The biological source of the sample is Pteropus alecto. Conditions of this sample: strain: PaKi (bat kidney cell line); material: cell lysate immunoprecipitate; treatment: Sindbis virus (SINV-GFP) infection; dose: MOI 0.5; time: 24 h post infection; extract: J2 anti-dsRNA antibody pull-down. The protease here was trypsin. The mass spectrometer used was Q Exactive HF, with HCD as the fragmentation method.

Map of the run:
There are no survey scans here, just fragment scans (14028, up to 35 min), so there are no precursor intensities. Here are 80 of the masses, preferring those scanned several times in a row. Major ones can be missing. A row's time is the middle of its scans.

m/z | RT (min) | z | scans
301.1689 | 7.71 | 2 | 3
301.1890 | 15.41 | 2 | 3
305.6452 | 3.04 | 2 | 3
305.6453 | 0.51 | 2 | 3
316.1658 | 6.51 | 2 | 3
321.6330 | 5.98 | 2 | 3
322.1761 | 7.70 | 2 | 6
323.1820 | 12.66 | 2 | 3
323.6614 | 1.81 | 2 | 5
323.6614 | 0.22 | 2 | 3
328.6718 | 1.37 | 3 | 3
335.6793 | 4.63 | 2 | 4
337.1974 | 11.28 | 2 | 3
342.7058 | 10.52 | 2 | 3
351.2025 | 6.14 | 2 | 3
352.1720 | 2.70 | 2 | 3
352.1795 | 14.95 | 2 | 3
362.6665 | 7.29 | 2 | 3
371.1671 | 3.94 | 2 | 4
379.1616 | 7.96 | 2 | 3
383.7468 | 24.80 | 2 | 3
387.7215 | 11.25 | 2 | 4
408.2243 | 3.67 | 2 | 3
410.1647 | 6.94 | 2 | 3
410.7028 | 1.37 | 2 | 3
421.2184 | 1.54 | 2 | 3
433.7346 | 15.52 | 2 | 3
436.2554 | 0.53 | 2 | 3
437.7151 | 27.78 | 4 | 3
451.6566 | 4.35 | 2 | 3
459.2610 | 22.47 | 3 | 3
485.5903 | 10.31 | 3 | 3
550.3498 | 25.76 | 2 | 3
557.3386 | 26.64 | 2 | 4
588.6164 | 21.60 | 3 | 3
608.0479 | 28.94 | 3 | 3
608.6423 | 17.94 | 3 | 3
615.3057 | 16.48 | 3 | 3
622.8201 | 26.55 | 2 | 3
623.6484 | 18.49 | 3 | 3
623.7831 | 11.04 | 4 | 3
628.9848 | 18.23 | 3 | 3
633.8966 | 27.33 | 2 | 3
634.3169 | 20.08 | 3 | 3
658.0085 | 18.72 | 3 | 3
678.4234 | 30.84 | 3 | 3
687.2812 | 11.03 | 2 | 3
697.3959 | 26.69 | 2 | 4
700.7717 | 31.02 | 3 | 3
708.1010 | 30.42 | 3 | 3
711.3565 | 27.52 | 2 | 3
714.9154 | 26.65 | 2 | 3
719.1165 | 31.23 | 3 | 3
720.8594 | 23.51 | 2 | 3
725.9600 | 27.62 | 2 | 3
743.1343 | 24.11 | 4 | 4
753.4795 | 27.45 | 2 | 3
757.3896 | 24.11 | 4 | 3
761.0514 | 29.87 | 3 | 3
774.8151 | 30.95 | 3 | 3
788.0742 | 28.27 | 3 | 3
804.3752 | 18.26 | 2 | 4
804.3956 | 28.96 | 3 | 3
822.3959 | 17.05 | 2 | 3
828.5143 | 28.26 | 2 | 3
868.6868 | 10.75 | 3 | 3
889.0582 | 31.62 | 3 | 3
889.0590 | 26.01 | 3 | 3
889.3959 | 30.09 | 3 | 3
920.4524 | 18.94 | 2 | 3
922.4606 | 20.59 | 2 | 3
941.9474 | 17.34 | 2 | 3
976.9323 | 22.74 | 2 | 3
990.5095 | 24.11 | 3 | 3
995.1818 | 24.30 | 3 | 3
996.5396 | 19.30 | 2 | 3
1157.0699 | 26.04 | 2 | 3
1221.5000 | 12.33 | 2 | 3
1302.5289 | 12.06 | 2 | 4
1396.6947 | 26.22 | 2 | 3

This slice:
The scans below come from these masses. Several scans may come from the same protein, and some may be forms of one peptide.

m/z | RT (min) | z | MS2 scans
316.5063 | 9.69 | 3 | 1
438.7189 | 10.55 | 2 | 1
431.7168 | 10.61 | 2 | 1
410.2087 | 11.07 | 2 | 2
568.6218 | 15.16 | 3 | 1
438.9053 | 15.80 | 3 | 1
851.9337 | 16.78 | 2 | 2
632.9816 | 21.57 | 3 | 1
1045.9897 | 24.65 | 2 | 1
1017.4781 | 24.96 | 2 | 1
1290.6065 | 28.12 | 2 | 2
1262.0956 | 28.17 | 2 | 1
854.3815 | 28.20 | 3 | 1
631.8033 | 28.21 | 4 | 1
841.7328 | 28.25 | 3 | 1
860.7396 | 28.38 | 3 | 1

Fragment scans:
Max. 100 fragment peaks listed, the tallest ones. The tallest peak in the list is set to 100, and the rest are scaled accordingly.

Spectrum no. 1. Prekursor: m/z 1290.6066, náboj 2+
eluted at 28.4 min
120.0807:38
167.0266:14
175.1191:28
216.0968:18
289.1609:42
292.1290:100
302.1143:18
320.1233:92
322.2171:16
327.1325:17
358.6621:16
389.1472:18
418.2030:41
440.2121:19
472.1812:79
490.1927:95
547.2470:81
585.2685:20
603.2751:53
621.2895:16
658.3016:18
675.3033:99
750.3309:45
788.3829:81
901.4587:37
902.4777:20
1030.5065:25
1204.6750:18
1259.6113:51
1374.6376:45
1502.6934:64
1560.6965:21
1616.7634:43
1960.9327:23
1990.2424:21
Likeliest peptide: [+57.0215]-DFSTLESQLQDTQELLQEENR
Certainty: medium
Alternative assignments: -
Protein: Myosin-9 (PAL_GLEAN10015410, L5KG11), if the peptide is right
Fragment matches:
mz,ion
175.1191,y1 +R
289.1609,y2 +N
418.2030,y3 +E
547.2470,y4 +E
675.3033,y5 +Q
788.3829,y6 +L
901.4587,y7 +L
1030.5065,y8 +E
1259.6113,y10 +TQ
1374.6376,y11 +D
1502.6934,y12 +Q
320.1233,b2 +[+57.0215]-DF
621.2895,b5 +STL
750.3309,b6 +E
302.1143,b2-H2O
389.1472,b3-H2O
490.1927,b4-H2O
603.2751,b5-H2O
292.1290,a2
216.0968,internal SQ
120.0807,imm(F)

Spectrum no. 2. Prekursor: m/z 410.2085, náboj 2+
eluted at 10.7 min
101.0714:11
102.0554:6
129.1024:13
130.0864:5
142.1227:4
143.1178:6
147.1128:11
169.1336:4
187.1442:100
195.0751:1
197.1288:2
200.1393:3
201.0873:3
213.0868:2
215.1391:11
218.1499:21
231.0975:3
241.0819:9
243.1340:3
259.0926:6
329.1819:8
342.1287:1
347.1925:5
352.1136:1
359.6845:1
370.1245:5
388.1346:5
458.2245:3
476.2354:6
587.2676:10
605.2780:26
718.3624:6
Likeliest peptide: TLEEEAK
Certainty: high
Alternative assignments: -
Protein: Myosin-9 (PAL_GLEAN10015410, L5KG11)
Fragment matches:
mz,ion
147.1128,y1 +K
218.1499,y2 +A
347.1925,y3 +E
476.2354,y4 +E
605.2780,y5 +E
718.3624,y6 +L
359.6845,y6 2+
215.1391,b2 +TL
129.1024,y1-H2O
130.0864,y1-NH3
200.1393,y2-H2O
329.1819,y3-H2O
458.2245,y4-H2O
587.2676,y5-H2O
197.1288,b2-H2O
187.1442,a2
201.0873,internal EA
231.0975,internal EE-CO
241.0819,internal EE-H2O
243.1340,internal LE
259.0926,internal EE
370.1245,internal EEE-H2O
388.1346,internal EEE
102.0554,imm(E)

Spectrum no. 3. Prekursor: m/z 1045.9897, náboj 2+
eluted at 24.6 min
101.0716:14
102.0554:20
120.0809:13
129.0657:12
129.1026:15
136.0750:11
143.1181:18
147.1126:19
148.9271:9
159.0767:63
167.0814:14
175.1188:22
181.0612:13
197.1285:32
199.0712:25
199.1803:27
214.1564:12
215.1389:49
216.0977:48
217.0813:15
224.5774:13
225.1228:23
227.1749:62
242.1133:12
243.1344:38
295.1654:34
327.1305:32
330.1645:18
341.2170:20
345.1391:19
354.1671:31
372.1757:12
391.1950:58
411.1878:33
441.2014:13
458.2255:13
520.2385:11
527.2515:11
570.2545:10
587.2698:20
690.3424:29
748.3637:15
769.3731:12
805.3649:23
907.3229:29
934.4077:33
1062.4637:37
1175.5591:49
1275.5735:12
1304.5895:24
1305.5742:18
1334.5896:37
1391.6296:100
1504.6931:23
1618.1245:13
Likeliest peptide: ELESQISELQEDLE[+57.0215]SER
Certainty: low
Alternative assignments: ELESQISELQED[+57.0215]LESER (very low)
The fragments leave the site open.
Protein: Myosin-9 (PAL_GLEAN10015410, L5KG11), if the peptide is right
Fragment matches (best match):
mz,ion
175.1188,y1 +R
391.1950,y3 +SE
690.3424,y5 +LE[+57.0215]
805.3649,y6 +D
934.4077,y7 +E
1062.4637,y8 +Q
1175.5591,y9 +L
1304.5895,y10 +E
1391.6296,y11 +S
1504.6931,y12 +I
243.1344,b2 +EL
372.1757,b3 +E
587.2698,b5 +SQ
225.1228,b2-H2O
354.1671,b3-H2O
441.2014,b4-H2O
769.3731,b7-H2O
102.0554,a1
215.1389,a2
199.0712,internal ES-H2O
216.0977,internal SQ
217.0813,internal ES
327.1305,internal ESQ-H2O
330.1645,internal LES
345.1391,internal ESQ
458.2255,internal LESQ
101.0716,imm(Q)

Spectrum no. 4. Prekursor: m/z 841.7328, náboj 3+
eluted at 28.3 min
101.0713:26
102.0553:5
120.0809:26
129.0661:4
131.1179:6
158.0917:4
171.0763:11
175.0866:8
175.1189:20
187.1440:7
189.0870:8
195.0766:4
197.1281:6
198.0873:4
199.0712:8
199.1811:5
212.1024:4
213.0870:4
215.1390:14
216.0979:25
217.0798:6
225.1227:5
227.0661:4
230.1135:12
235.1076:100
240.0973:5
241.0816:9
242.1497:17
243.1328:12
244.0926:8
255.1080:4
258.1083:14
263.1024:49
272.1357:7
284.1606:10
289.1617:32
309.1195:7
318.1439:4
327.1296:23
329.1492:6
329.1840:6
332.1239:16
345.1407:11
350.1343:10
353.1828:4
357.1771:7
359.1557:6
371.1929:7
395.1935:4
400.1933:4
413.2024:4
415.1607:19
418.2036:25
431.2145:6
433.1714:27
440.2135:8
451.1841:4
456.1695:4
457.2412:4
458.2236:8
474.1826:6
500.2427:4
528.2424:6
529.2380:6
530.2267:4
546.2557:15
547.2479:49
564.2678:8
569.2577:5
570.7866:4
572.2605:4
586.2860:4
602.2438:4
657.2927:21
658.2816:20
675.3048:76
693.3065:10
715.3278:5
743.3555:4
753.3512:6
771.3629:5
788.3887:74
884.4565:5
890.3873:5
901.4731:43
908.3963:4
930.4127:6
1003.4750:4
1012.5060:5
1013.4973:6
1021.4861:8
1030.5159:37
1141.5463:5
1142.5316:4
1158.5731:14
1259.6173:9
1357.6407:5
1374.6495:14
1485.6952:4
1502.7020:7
Likeliest peptide: DFSTLESQLQDTQELLQEENR
Certainty: high
Alternative assignments: -
Protein: Myosin-9 (PAL_GLEAN10015410, L5KG11)
Fragment matches:
mz,ion
175.1189,y1 +R
289.1617,y2 +N
418.2036,y3 +E
547.2479,y4 +E
675.3048,y5 +Q
788.3887,y6 +L
901.4731,y7 +L
1030.5159,y8 +E
1158.5731,y9 +Q
1259.6173,y10 +T
1374.6495,y11 +D
1502.7020,y12 +Q
263.1024,b2 +DF
350.1343,b3 +S
451.1841,b4 +T
564.2678,b5 +L
693.3065,b6 +E
908.3963,b8 +SQ
1021.4861,b9 +L
158.0917,y1-NH3
272.1357,y2-NH3
400.1933,y3-H2O
529.2380,y4-H2O
657.2927,y5-H2O
658.2816,y5-NH3
329.1492,y5-H2O 2+
771.3629,y6-NH3
1012.5060,y8-H2O
1013.4973,y8-NH3
1141.5463,y9-NH3
570.7866,y9-H2O 2+
332.1239,b3-H2O
433.1714,b4-H2O
546.2557,b5-H2O
890.3873,b8-H2O
1003.4750,b9-H2O
235.1076,a2
171.0763,internal ST-H2O
187.1440,internal TL-CO
189.0870,internal ST
197.1281,internal TL-H2O
198.0873,internal SQ-H2O
199.0712,internal ES-H2O
212.1024,internal TQ-H2O
215.1390,internal TL
216.0979,internal SQ
217.0798,internal ES
225.1227,internal LE-H2O
230.1135,internal TQ
240.0973,internal QE-H2O
242.1497,internal QL
243.1328,internal LE
244.0926,internal QD
258.1083,internal QE
327.1296,internal ESQ-H2O
329.1840,internal SQL
345.1407,internal ESQ
353.1828,internal QEL-H2O
357.1771,internal LQD
359.1557,internal TQE
371.1929,internal QEL
431.2145,internal STLE
457.2412,internal SQLQ
458.2236,internal LESQ
474.1826,internal DTQE
101.0713,imm(Q)
102.0553,imm(E)
120.0809,imm(F)

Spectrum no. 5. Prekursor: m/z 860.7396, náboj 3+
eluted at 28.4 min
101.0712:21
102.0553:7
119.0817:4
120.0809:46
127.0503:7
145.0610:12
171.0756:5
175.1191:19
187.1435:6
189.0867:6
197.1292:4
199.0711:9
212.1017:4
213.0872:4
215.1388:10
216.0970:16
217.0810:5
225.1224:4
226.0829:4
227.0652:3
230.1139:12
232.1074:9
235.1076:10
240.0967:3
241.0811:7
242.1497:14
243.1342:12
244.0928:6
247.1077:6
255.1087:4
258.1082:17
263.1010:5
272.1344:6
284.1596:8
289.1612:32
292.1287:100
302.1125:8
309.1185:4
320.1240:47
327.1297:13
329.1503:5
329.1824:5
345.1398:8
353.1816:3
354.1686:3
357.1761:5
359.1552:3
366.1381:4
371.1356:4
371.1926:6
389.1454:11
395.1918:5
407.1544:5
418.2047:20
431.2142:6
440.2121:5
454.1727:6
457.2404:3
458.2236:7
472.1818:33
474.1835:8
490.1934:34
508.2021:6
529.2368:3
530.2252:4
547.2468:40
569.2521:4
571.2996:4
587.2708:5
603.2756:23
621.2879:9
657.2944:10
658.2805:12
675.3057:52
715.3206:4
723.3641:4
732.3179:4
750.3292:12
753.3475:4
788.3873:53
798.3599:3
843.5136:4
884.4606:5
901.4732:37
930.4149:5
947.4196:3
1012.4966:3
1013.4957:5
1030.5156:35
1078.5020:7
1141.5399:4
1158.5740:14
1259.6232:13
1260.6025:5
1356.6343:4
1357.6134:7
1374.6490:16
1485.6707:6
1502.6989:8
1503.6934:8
Relative to scan 4, the neutral mass is about 57.02 Da heavier. Shared peaks include that scan's y5, y6, y7, y8, y9, y10, y11 and y12. Shifted by that mass: scan 4's b2 to 320.1240, b3 to 407.1544, b4 to 508.2021, b5 to 621.2879, b6 to 750.3292.
Likeliest peptide: [+57.0215]-DFSTLESQLQDTQELLQEENR
Certainty: medium
Alternative assignments: D[+57.0215]FSTLESQLQDTQELLQEENR (very low)
The fragments leave the site open.
Protein: Myosin-9 (PAL_GLEAN10015410, L5KG11), if the peptide is right
Fragment matches (best match):
mz,ion
175.1191,y1 +R
289.1612,y2 +N
418.2047,y3 +E
547.2468,y4 +E
675.3057,y5 +Q
788.3873,y6 +L
901.4732,y7 +L
1030.5156,y8 +E
1158.5740,y9 +Q
1259.6232,y10 +T
1374.6490,y11 +D
1502.6989,y12 +Q
320.1240,b2 +[+57.0215]-DF
407.1544,b3 +S
508.2021,b4 +T
621.2879,b5 +L
750.3292,b6 +E
1078.5020,b9 +SQL
272.1344,y2-NH3
529.2368,y4-H2O
530.2252,y4-NH3
657.2944,y5-H2O
658.2805,y5-NH3
329.1503,y5-H2O 2+
1012.4966,y8-H2O
1013.4957,y8-NH3
1141.5399,y9-NH3
1356.6343,y11-H2O
1357.6134,y11-NH3
1485.6707,y12-NH3
302.1125,b2-H2O
389.1454,b3-H2O
490.1934,b4-H2O
603.2756,b5-H2O
732.3179,b6-H2O
145.0610,a1
292.1287,a2
171.0756,internal ST-H2O
187.1435,internal TL-CO
189.0867,internal ST
197.1292,internal TL-H2O
199.0711,internal ES-H2O
212.1017,internal TQ-H2O
215.1388,internal TL
216.0970,internal SQ
217.0810,internal ES
225.1224,internal LE-H2O
230.1139,internal TQ
235.1076,internal FS
240.0967,internal QE-H2O
242.1497,internal QL
243.1342,internal LE
244.0928,internal QD
258.1082,internal QE
327.1297,internal ESQ-H2O
329.1824,internal SQL
345.1398,internal ESQ
353.1816,internal QEL-H2O
357.1761,internal LQD
359.1552,internal TQE
371.1926,internal QEL
431.2142,internal STLE
457.2404,internal SQLQ
458.2236,internal LESQ
474.1835,internal DTQE
101.0712,imm(Q)
102.0553,imm(E)
120.0809,imm(F)
1503.6934,y12 isotope

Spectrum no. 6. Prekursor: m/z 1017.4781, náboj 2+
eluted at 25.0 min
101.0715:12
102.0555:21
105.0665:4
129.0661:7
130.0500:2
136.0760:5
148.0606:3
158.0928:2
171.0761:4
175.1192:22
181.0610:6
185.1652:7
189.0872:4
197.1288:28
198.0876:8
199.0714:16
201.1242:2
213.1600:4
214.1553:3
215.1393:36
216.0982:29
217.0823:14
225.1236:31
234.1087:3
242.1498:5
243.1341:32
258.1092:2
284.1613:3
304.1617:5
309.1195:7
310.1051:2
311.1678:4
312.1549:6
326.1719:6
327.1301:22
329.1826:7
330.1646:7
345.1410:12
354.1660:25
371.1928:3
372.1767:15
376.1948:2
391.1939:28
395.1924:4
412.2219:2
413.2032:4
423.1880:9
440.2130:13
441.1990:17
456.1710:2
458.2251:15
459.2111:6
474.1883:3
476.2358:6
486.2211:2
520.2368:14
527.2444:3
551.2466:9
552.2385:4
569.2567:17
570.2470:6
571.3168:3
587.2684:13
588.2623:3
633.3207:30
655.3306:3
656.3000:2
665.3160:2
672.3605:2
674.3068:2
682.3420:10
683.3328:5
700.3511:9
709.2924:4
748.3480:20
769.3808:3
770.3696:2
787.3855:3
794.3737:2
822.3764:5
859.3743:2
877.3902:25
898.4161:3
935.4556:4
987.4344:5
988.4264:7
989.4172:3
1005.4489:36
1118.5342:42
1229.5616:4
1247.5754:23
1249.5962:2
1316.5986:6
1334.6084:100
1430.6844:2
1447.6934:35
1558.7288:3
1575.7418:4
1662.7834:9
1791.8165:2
Likeliest peptide: ELESQISELQEDLESER
Certainty: high
Alternative assignments: -
Protein: Myosin-9 (PAL_GLEAN10015410, L5KG11)
Fragment matches:
mz,ion
175.1192,y1 +R
304.1617,y2 +E
391.1939,y3 +S
520.2368,y4 +E
633.3207,y5 +L
748.3480,y6 +D
877.3902,y7 +E
1005.4489,y8 +Q
1118.5342,y9 +L
1247.5754,y10 +E
1334.6084,y11 +S
1447.6934,y12 +I
1575.7418,y13 +Q
1662.7834,y14 +S
1791.8165,y15 +E
243.1341,b2 +EL
372.1767,b3 +E
459.2111,b4 +S
587.2684,b5 +Q
700.3511,b6 +I
787.3855,b7 +S
158.0928,y1-NH3
859.3743,y7-H2O
987.4344,y8-H2O
988.4264,y8-NH3
1229.5616,y10-H2O
1316.5986,y11-H2O
1558.7288,y13-NH3
225.1236,b2-H2O
354.1660,b3-H2O
441.1990,b4-H2O
569.2567,b5-H2O
570.2470,b5-NH3
682.3420,b6-H2O
769.3808,b7-H2O
898.4161,b8-H2O
102.0555,a1
215.1393,a2
672.3605,a6
189.0872,internal ES-CO
198.0876,internal SQ-H2O
199.0714,internal ES-H2O
201.1242,internal IS
214.1553,internal QI-CO
216.0982,internal SQ
217.0823,internal ES
242.1498,internal QI
258.1092,internal QE
312.1549,internal LES-H2O
327.1301,internal ESQ-H2O
329.1826,internal SQI
330.1646,internal LES
345.1410,internal ESQ
371.1928,internal ELQ
458.2251,internal LESQ
486.2211,internal LQED
101.0715,imm(Q)

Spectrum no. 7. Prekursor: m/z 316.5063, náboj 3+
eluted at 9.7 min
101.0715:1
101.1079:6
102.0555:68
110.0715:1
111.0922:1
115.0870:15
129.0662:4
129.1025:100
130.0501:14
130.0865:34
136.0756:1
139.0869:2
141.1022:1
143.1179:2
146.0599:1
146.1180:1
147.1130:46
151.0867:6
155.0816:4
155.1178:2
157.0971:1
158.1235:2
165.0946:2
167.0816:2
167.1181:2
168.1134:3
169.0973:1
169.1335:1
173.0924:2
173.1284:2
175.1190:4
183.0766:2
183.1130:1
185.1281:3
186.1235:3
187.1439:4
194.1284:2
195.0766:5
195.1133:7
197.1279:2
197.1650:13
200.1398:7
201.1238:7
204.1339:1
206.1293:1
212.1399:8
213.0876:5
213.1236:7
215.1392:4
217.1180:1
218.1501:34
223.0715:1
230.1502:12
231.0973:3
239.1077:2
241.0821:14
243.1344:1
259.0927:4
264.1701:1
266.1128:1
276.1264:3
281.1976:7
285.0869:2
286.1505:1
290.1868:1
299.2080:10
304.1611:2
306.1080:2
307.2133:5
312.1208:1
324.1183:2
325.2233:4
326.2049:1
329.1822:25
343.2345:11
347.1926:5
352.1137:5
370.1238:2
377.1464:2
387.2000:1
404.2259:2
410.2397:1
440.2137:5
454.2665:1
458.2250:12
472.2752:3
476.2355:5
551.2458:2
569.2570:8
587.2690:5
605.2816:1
Against scan 2, this peptide measures about 128.09 Da heavier. The peaks in common include scan 2's y1, y2, y3, y4 and y5. Shifted by that mass: that scan's b2 to 343.2345 (b3 here).
Likeliest peptide: KTLEEEAK
Certainty: high
Alternative assignments: -
Protein: Myosin-9 (PAL_GLEAN10015410, L5KG11)
Fragment matches:
mz,ion
147.1130,y1 +K
218.1501,y2 +A
347.1926,y3 +E
476.2355,y4 +E
605.2816,y5 +E
230.1502,b2 +KT
343.2345,b3 +L
472.2752,b4 +E
129.1025,y1-H2O
130.0865,y1-NH3
200.1398,y2-H2O
201.1238,y2-NH3
329.1822,y3-H2O
165.0946,y3-H2O 2+
458.2250,y4-H2O
587.2690,y5-H2O
212.1399,b2-H2O
213.1236,b2-NH3
325.2233,b3-H2O
326.2049,b3-NH3
454.2665,b4-H2O
101.1079,a1
102.0555,imm(E)

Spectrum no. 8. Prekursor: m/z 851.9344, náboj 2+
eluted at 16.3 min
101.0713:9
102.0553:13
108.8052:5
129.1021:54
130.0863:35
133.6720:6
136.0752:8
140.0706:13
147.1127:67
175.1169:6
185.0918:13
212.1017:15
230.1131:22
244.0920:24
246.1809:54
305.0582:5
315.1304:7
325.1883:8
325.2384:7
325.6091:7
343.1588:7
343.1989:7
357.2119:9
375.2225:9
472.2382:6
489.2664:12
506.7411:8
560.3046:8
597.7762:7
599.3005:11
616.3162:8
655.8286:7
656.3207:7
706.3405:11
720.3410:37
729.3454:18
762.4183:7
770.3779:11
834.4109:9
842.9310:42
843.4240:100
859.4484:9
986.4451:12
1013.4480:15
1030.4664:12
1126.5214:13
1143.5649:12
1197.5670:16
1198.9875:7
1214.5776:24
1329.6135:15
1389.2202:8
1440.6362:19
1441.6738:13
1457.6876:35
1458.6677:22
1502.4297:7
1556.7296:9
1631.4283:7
Likeliest peptide: QTLESERGELANEVK
Certainty: high
Alternative assignments: -
Protein: Myosin-9 (PAL_GLEAN10015410, L5KG11)
Fragment matches:
mz,ion
147.1127,y1 +K
246.1809,y2 +V
375.2225,y3 +E
489.2664,y4 +N
560.3046,y5 +A
859.4484,y8 +GEL
616.3162,y11 2+ +SER
230.1131,b2 +QT
343.1989,b3 +L
472.2382,b4 +E
1030.4664,b9
1143.5649,b10 +L
1457.6876,b13 +ANE
729.3454,b13 2+
129.1021,y1-H2O
130.0863,y1-NH3
357.2119,y3-H2O
212.1017,b2-H2O
325.1883,b3-H2O
1013.4480,b9-NH3
506.7411,b9-H2O 2+
1126.5214,b10-NH3
1197.5670,b11-NH3
655.8286,b12-H2O 2+
656.3207,b12-NH3 2+
720.3410,b13-H2O 2+
770.3779,b14-NH3 2+
101.0713,a1
842.9310,precursor-H2O 2+
843.4240,precursor-NH3 2+
244.0920,internal NE
315.1304,internal ANE
343.1588,internal NEV
102.0553,imm(E)

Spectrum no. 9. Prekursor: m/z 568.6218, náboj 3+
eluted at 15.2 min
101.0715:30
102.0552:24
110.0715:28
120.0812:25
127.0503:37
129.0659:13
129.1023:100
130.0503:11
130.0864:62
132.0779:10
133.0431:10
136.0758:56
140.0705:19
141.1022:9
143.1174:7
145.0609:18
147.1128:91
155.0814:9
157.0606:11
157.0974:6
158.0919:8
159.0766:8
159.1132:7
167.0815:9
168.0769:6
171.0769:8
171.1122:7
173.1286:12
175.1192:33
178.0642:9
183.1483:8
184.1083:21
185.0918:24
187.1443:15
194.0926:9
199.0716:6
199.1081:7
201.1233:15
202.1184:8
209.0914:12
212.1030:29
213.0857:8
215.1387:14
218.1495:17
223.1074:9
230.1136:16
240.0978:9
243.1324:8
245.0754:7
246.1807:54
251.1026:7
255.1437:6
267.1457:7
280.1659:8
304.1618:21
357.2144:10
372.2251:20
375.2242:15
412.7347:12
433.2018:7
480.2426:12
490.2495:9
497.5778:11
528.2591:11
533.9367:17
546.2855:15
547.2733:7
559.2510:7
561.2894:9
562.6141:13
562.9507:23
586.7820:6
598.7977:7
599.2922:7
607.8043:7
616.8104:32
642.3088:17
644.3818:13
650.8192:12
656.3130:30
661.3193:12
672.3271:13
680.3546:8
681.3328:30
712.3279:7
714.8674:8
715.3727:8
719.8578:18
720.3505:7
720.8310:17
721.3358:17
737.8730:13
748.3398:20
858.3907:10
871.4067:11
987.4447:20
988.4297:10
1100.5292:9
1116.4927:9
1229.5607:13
Compared with scan 8, the neutral mass is about 0.99 Da heavier. Recurring here: that scan's b2, y1, y2 and y3. Moved by the same mass, divided by the ion's charge: scan 8's y4 to 490.2495, y5 to 561.2894, y11 2+ to 616.8104.
Likeliest peptide: QTLESERGELAN[+0.9840]EVK
Certainty: high
Alternative assignments: -
Protein: Myosin-9 (PAL_GLEAN10015410, L5KG11)
Fragment matches:
mz,ion
147.1128,y1 +K
246.1807,y2 +V
375.2242,y3 +E
490.2495,y4 +N[+0.9840]
561.2894,y5 +A
616.8104,y11 2+
681.3328,y12 2+ +E
737.8730,y13 2+ +L
230.1136,b2 +QT
607.8043,b11 2+
129.1023,y1-H2O
130.0864,y1-NH3
357.2144,y3-H2O
672.3271,y12-H2O 2+
212.1030,b2-H2O
213.0857,b2-NH3
598.7977,b11-H2O 2+
599.2922,b11-NH3 2+
656.3130,b12-H2O 2+
720.8310,b13-H2O 2+
101.0715,a1
202.1184,a2
562.6141,precursor-H2O 3+
102.0552,imm(E)
562.9507,precursor-H2O 3+ isotope
721.3358,b13-H2O 2+ isotope

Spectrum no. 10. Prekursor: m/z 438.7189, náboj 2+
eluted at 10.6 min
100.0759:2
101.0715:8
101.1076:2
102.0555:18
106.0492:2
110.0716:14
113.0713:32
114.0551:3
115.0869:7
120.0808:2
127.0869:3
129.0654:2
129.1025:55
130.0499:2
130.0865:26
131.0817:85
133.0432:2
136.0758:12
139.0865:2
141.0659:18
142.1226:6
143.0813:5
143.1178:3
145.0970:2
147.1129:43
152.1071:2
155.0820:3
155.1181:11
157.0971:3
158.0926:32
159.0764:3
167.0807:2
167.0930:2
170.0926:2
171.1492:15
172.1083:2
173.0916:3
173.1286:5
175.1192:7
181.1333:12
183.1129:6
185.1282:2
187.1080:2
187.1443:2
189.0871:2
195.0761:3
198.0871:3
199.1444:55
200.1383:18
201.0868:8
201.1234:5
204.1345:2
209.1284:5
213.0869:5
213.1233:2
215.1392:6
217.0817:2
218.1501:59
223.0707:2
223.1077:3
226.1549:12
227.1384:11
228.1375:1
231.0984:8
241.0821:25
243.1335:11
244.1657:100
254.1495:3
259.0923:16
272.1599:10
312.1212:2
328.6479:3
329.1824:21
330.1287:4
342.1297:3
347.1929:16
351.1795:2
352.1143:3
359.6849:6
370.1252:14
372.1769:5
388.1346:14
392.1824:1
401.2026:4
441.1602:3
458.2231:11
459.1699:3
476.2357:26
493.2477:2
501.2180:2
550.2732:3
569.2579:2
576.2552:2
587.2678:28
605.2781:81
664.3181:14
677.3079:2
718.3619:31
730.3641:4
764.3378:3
Relative to scan 2, this peptide measures about 57.02 Da heavier. The peaks in common include that scan's y1, y2, y3, y4, y5, y6 and y6 2+. Shifted by that mass: that scan's b2 to 272.1599.
Likeliest peptide: [+57.0215]-TLEEEAK
Certainty: fairly high
Alternative assignments: -
Protein: Myosin-9 (PAL_GLEAN10015410, L5KG11)
Fragment matches:
mz,ion
147.1129,y1 +K
218.1501,y2 +A
347.1929,y3 +E
476.2357,y4 +E
605.2781,y5 +E
718.3619,y6 +L
359.6849,y6 2+
159.0764,b1 +[+57.0215]-T
272.1599,b2 +L
401.2026,b3 +E
129.1025,y1-H2O
130.0865,y1-NH3
200.1383,y2-H2O
201.1234,y2-NH3
329.1824,y3-H2O
458.2231,y4-H2O
587.2678,y5-H2O
254.1495,b2-H2O
131.0817,a1
244.1657,a2
173.0916,internal EA-CO
201.0868,internal EA
215.1392,internal LE-CO
231.0984,internal EE-CO
241.0821,internal EE-H2O
243.1335,internal LE
259.0923,internal EE
312.1212,internal EEA-H2O
330.1287,internal EEA
370.1252,internal EEE-H2O
372.1769,internal LEE
388.1346,internal EEE
459.1699,internal EEEA
501.2180,internal LEEE
101.1076,imm(K)
102.0555,imm(E)

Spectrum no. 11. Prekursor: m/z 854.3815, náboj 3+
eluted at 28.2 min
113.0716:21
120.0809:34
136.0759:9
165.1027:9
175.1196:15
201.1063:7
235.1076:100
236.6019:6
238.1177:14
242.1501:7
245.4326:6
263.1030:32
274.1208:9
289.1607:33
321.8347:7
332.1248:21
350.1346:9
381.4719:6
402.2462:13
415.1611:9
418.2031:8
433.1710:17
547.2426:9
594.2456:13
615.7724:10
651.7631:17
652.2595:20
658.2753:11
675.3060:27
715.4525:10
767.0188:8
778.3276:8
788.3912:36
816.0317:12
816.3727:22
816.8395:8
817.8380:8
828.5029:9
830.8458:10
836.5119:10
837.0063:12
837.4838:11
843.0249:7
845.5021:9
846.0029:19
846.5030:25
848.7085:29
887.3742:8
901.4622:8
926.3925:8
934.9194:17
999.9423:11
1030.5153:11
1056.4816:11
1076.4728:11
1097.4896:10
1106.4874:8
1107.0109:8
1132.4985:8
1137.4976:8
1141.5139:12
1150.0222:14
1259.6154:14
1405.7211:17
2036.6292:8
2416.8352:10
Relative to scan 4, this peptide measures about 37.95 Da heavier. The peaks in common include that scan's y2, y3, y4, y5, y6, y7, y8 and y10.
Likeliest peptide: DFSTLESQLQDTQELLQEENR, carrying a calcium ion in place of two protons (+37.947 Da) at an undetermined site
Certainty: fairly high
Alternative assignments: -
Protein: Myosin-9 (PAL_GLEAN10015410, L5KG11)
Fragment matches:
mz,ion
175.1196,y1 +R
289.1607,y2 +N
418.2031,y3 +E
547.2426,y4 +E
675.3060,y5 +Q
788.3912,y6 +L
901.4622,y7 +L
1030.5153,y8 +E
1259.6154,y10 +TQ
934.9194,y15 2+
1106.4874,y18 2+ +TLE
1150.0222,y19 2+ +S
767.0188,y19 3+
263.1030,b2 +DF
350.1346,b3 +S
658.2753,y5-NH3
926.3925,y15-NH3 2+
1097.4896,y18-H2O 2+
1141.5139,y19-NH3 2+
332.1248,b3-H2O
433.1710,b4-H2O
1132.4985,b10-NH3
235.1076,a2
848.7085,precursor-NH3 3+
242.1501,internal QL
120.0809,imm(F)

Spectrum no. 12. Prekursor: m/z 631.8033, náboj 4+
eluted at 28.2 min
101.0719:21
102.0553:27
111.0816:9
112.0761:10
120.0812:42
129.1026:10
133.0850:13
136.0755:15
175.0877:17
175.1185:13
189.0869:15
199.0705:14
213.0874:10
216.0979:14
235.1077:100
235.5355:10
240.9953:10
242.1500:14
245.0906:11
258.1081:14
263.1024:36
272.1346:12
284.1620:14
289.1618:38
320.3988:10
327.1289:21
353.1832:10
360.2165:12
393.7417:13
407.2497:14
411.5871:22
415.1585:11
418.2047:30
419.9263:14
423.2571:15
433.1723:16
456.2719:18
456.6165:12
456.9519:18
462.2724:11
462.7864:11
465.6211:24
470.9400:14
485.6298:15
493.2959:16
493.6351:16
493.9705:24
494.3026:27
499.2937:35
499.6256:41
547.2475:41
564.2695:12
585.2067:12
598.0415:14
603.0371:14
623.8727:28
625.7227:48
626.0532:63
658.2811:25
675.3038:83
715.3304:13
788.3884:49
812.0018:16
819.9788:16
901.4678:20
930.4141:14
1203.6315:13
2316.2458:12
Likeliest peptide: DFSTLESQLQDTQELLQEENR with an M+1 precursor
Certainty: fairly high
Alternative assignments: -
Protein: Myosin-9 (PAL_GLEAN10015410, L5KG11)
Fragment matches:
mz,ion
175.1185,y1 +R
289.1618,y2 +N
418.2047,y3 +E
547.2475,y4 +E
675.3038,y5 +Q
788.3884,y6 +L
901.4678,y7 +L
263.1024,b2 +DF
564.2695,b5 +STL
272.1346,y2-NH3
658.2811,y5-NH3
245.0906,b2-H2O
433.1723,b4-H2O
235.1077,a2
101.0719,imm(Q)
102.0553,imm(E)
120.0812,imm(F)

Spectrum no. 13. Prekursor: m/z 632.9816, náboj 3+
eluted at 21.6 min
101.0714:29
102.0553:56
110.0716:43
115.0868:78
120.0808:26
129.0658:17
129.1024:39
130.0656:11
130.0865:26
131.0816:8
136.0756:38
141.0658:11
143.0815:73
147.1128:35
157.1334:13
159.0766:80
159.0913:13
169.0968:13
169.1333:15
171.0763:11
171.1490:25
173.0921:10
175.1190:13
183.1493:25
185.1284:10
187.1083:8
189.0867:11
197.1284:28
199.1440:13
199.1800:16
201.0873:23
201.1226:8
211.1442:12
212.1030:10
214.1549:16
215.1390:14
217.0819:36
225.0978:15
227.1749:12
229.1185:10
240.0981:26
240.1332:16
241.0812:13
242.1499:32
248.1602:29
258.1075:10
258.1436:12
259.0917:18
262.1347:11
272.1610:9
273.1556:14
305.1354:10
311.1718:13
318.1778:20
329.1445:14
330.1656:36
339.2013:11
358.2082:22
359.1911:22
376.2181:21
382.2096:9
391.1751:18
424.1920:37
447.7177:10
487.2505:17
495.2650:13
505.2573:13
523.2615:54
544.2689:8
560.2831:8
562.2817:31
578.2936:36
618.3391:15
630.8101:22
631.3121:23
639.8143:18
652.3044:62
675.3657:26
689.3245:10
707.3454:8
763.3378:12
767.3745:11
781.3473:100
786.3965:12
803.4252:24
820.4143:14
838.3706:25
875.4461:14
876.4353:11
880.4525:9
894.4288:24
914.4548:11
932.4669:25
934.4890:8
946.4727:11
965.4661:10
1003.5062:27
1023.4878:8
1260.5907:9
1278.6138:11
Likeliest peptide: HSQAVEELAEQLE[+57.0215]QTK
Certainty: medium
Alternative assignments: -
Protein: Myosin-9 (PAL_GLEAN10015410, L5KG11), if the peptide is right
Fragment matches:
mz,ion
147.1128,y1 +K
248.1602,y2 +T
376.2181,y3 +Q
562.2817,y4 +E[+57.0215]
675.3657,y5 +L
803.4252,y6 +Q
932.4669,y7 +E
1003.5062,y8 +A
225.0978,b2 +HS
424.1920,b4 +QA
523.2615,b5 +V
262.1347,b5 2+
652.3044,b6 +E
781.3473,b7 +E
391.1751,b7 2+
894.4288,b8 +L
447.7177,b8 2+
965.4661,b9 +A
129.1024,y1-H2O
130.0865,y1-NH3
358.2082,y3-H2O
359.1911,y3-NH3
544.2689,y4-H2O
786.3965,y6-NH3
914.4548,y7-H2O
763.3378,b7-H2O
495.2650,a5
329.1445,internal AEQ
101.0714,imm(Q)
102.0553,imm(E)
110.0716,imm(H)

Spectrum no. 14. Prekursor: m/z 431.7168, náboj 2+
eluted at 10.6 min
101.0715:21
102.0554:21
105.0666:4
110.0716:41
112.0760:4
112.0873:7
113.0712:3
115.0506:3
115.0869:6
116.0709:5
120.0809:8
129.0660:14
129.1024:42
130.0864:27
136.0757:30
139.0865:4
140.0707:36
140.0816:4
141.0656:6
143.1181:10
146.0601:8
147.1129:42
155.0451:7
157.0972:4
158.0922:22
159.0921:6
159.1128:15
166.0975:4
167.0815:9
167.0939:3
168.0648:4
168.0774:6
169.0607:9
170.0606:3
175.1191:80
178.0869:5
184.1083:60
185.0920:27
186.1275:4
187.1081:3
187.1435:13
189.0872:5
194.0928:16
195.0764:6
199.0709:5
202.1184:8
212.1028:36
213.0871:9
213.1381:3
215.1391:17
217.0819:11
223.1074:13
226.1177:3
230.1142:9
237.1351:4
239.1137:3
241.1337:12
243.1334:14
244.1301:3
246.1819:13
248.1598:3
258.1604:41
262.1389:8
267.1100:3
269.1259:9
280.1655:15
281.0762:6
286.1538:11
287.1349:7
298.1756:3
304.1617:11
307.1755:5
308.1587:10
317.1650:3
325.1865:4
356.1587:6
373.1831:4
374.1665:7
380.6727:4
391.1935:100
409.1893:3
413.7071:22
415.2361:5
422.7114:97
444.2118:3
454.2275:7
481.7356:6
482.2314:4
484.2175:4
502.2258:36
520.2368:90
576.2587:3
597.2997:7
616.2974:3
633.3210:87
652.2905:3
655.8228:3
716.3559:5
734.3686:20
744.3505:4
Likeliest peptide: QTLESER
Certainty: high
Alternative assignments: -
Protein: Myosin-9 (PAL_GLEAN10015410, L5KG11)
Fragment matches:
mz,ion
175.1191,y1 +R
304.1617,y2 +E
391.1935,y3 +S
520.2368,y4 +E
633.3210,y5 +L
317.1650,y5 2+
734.3686,y6 +T
230.1142,b2 +QT
158.0922,y1-NH3
286.1538,y2-H2O
287.1349,y2-NH3
373.1831,y3-H2O
374.1665,y3-NH3
502.2258,y4-H2O
616.2974,y5-NH3
308.1587,y5-H2O 2+
716.3559,y6-H2O
212.1028,b2-H2O
213.0871,b2-NH3
325.1865,b3-H2O
454.2275,b4-H2O
101.0715,a1
202.1184,a2
422.7114,precursor-H2O 2+
187.1435,internal TL-CO
189.0872,internal ES-CO
199.0709,internal ES-H2O
215.1391,internal TL
217.0819,internal ES
243.1334,internal LE
102.0554,imm(E)
112.0873,imm(R-NH3)

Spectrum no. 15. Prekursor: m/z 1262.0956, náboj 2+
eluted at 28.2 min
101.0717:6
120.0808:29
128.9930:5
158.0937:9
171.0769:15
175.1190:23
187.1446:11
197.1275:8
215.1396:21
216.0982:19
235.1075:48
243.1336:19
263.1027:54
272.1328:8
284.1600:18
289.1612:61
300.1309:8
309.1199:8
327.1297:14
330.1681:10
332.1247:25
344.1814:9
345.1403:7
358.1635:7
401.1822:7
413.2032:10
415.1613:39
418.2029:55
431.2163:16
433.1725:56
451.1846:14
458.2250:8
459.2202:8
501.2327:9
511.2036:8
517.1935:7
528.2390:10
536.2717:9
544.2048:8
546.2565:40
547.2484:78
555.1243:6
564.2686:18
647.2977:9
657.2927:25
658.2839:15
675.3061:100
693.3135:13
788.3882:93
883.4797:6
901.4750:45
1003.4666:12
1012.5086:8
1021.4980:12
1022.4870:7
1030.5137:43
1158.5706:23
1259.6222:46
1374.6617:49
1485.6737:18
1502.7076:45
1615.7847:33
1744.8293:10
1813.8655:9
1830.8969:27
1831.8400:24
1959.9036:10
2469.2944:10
Same neutral mass as scan 4, in a different charge state and at about the same time. The peaks in common include that scan's y5, y6, y7, y8, y9, y10, y11 and y12.
Likeliest peptide: DFSTLESQLQDTQELLQEENR
Certainty: high
Alternative assignments: -
Protein: Myosin-9 (PAL_GLEAN10015410, L5KG11)
Fragment matches:
mz,ion
175.1190,y1 +R
289.1612,y2 +N
418.2029,y3 +E
547.2484,y4 +E
675.3061,y5 +Q
788.3882,y6 +L
901.4750,y7 +L
1030.5137,y8 +E
1158.5706,y9 +Q
1259.6222,y10 +T
1374.6617,y11 +D
1502.7076,y12 +Q
1615.7847,y13 +L
1830.8969,y15 +SQ
1959.9036,y16 +E
263.1027,b2 +DF
451.1846,b4 +ST
564.2686,b5 +L
693.3135,b6 +E
1021.4980,b9 +SQL
158.0937,y1-NH3
272.1328,y2-NH3
401.1822,y3-NH3
657.2927,y5-H2O
658.2839,y5-NH3
883.4797,y7-H2O
1012.5086,y8-H2O
1485.6737,y12-NH3
1813.8655,y15-NH3
332.1247,b3-H2O
433.1725,b4-H2O
546.2565,b5-H2O
1003.4666,b9-H2O
1831.8400,b16-NH3
235.1075,a2
536.2717,a5
187.1446,internal TL-CO
197.1275,internal TL-H2O
215.1396,internal TL
216.0982,internal SQ
243.1336,internal LE
327.1297,internal ESQ-H2O
330.1681,internal LES
344.1814,internal TLE
345.1403,internal ESQ
431.2163,internal STLE
458.2250,internal LESQ
101.0717,imm(Q)
120.0808,imm(F)

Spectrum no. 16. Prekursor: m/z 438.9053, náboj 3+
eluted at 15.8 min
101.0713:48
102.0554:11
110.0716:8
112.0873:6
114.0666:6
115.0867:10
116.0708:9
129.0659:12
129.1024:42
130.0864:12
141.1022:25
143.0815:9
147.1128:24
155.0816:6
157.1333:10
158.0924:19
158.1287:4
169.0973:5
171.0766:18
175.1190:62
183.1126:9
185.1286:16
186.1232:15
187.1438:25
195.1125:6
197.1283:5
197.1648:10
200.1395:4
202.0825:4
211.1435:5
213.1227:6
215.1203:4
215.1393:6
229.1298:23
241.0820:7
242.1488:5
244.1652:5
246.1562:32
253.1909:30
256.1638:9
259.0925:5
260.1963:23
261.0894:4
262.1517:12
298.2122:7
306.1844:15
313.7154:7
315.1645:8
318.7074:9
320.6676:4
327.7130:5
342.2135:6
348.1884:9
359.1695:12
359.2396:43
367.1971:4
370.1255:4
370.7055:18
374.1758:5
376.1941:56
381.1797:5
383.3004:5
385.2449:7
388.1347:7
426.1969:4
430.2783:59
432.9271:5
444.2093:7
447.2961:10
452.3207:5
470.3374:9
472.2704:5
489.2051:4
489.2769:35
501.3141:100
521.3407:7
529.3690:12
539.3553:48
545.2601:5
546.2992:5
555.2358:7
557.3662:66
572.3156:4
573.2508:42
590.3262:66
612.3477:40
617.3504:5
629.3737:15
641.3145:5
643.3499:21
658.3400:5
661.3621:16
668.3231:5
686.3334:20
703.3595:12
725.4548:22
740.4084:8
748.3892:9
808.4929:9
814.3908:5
Likeliest peptide: [+57.0215]-KEEELQAALAR
Certainty: low
Alternative assignments: K[+57.0215]EEELQAALAR (very low); KE[+57.0215]EELQAALAR (very low)
The fragments leave the site open.
Protein: Myosin-9 (PAL_GLEAN10015410, L5KG11)
Fragment matches (best match):
mz,ion
175.1190,y1 +R
246.1562,y2 +A
359.2396,y3 +L
430.2783,y4 +A
501.3141,y5 +A
629.3737,y6 +Q
186.1232,b1 +[+57.0215]-K
315.1645,b2 +E
444.2093,b3 +E
573.2508,b4 +E
686.3334,b5 +L
814.3908,b6 +Q
158.0924,y1-NH3
229.1298,y2-NH3
342.2135,y3-NH3
612.3477,y6-NH3
426.1969,b3-H2O
555.2358,b4-H2O
668.3231,b5-H2O
158.1287,a1
545.2601,a4
658.3400,a5
256.1638,internal AAL
370.1255,internal EEE-H2O
388.1347,internal EEE
101.0713,imm(Q)
102.0554,imm(E)
112.0873,imm(R-NH3)

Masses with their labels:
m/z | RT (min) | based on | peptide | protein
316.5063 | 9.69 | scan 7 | KTLEEEAK | Myosin-9 (L5KG11)
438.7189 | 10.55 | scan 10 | [+57.0215]-TLEEEAK | Myosin-9 (L5KG11)
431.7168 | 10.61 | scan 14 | QTLESER | Myosin-9 (L5KG11)
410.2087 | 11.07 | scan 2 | TLEEEAK | Myosin-9 (L5KG11)
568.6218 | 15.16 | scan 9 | QTLESERGELAN[+0.9840]EVK | Myosin-9 (L5KG11)
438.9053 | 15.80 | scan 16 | [+57.0215]-KEEELQAALAR (site uncertain) | Myosin-9 (L5KG11)
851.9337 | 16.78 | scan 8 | QTLESERGELANEVK | Myosin-9 (L5KG11)
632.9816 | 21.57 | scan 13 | HSQAVEELAEQLE[+57.0215]QTK (uncertain) | Myosin-9 (L5KG11), if the peptide is right
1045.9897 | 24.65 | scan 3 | ELESQISELQEDLE[+57.0215]SER (only a guess) | Myosin-9 (L5KG11), if the peptide is right
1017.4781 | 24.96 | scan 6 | ELESQISELQEDLESER | Myosin-9 (L5KG11)
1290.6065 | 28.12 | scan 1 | [+57.0215]-DFSTLESQLQDTQELLQEENR (uncertain) | Myosin-9 (L5KG11), if the peptide is right
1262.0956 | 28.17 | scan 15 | DFSTLESQLQDTQELLQEENR | Myosin-9 (L5KG11)
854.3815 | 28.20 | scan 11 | DFSTLESQLQDTQELLQEENR plus a calcium ion in place of two protons (+37.947 Da), site not determined | Myosin-9 (L5KG11)
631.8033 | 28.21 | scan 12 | DFSTLESQLQDTQELLQEENR with an M+1 precursor | Myosin-9 (L5KG11)
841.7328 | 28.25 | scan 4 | DFSTLESQLQDTQELLQEENR | Myosin-9 (L5KG11)
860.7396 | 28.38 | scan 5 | [+57.0215]-DFSTLESQLQDTQELLQEENR (uncertain) | Myosin-9 (L5KG11), if the peptide is right

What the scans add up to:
- Scans 2, 4, 6, 7, 8, 9, 10, 11, 12, 14, 15 and 16: 7 peptides of Myosin-9 (PAL_GLEAN10015410, L5KG11). These scans cover residues 1102-1112, 1129-1145, 1195-1202, 1241-1255 and 1323-1343 of its 1981 residues. Scans 1, 3, 5 and 13 may belong here too.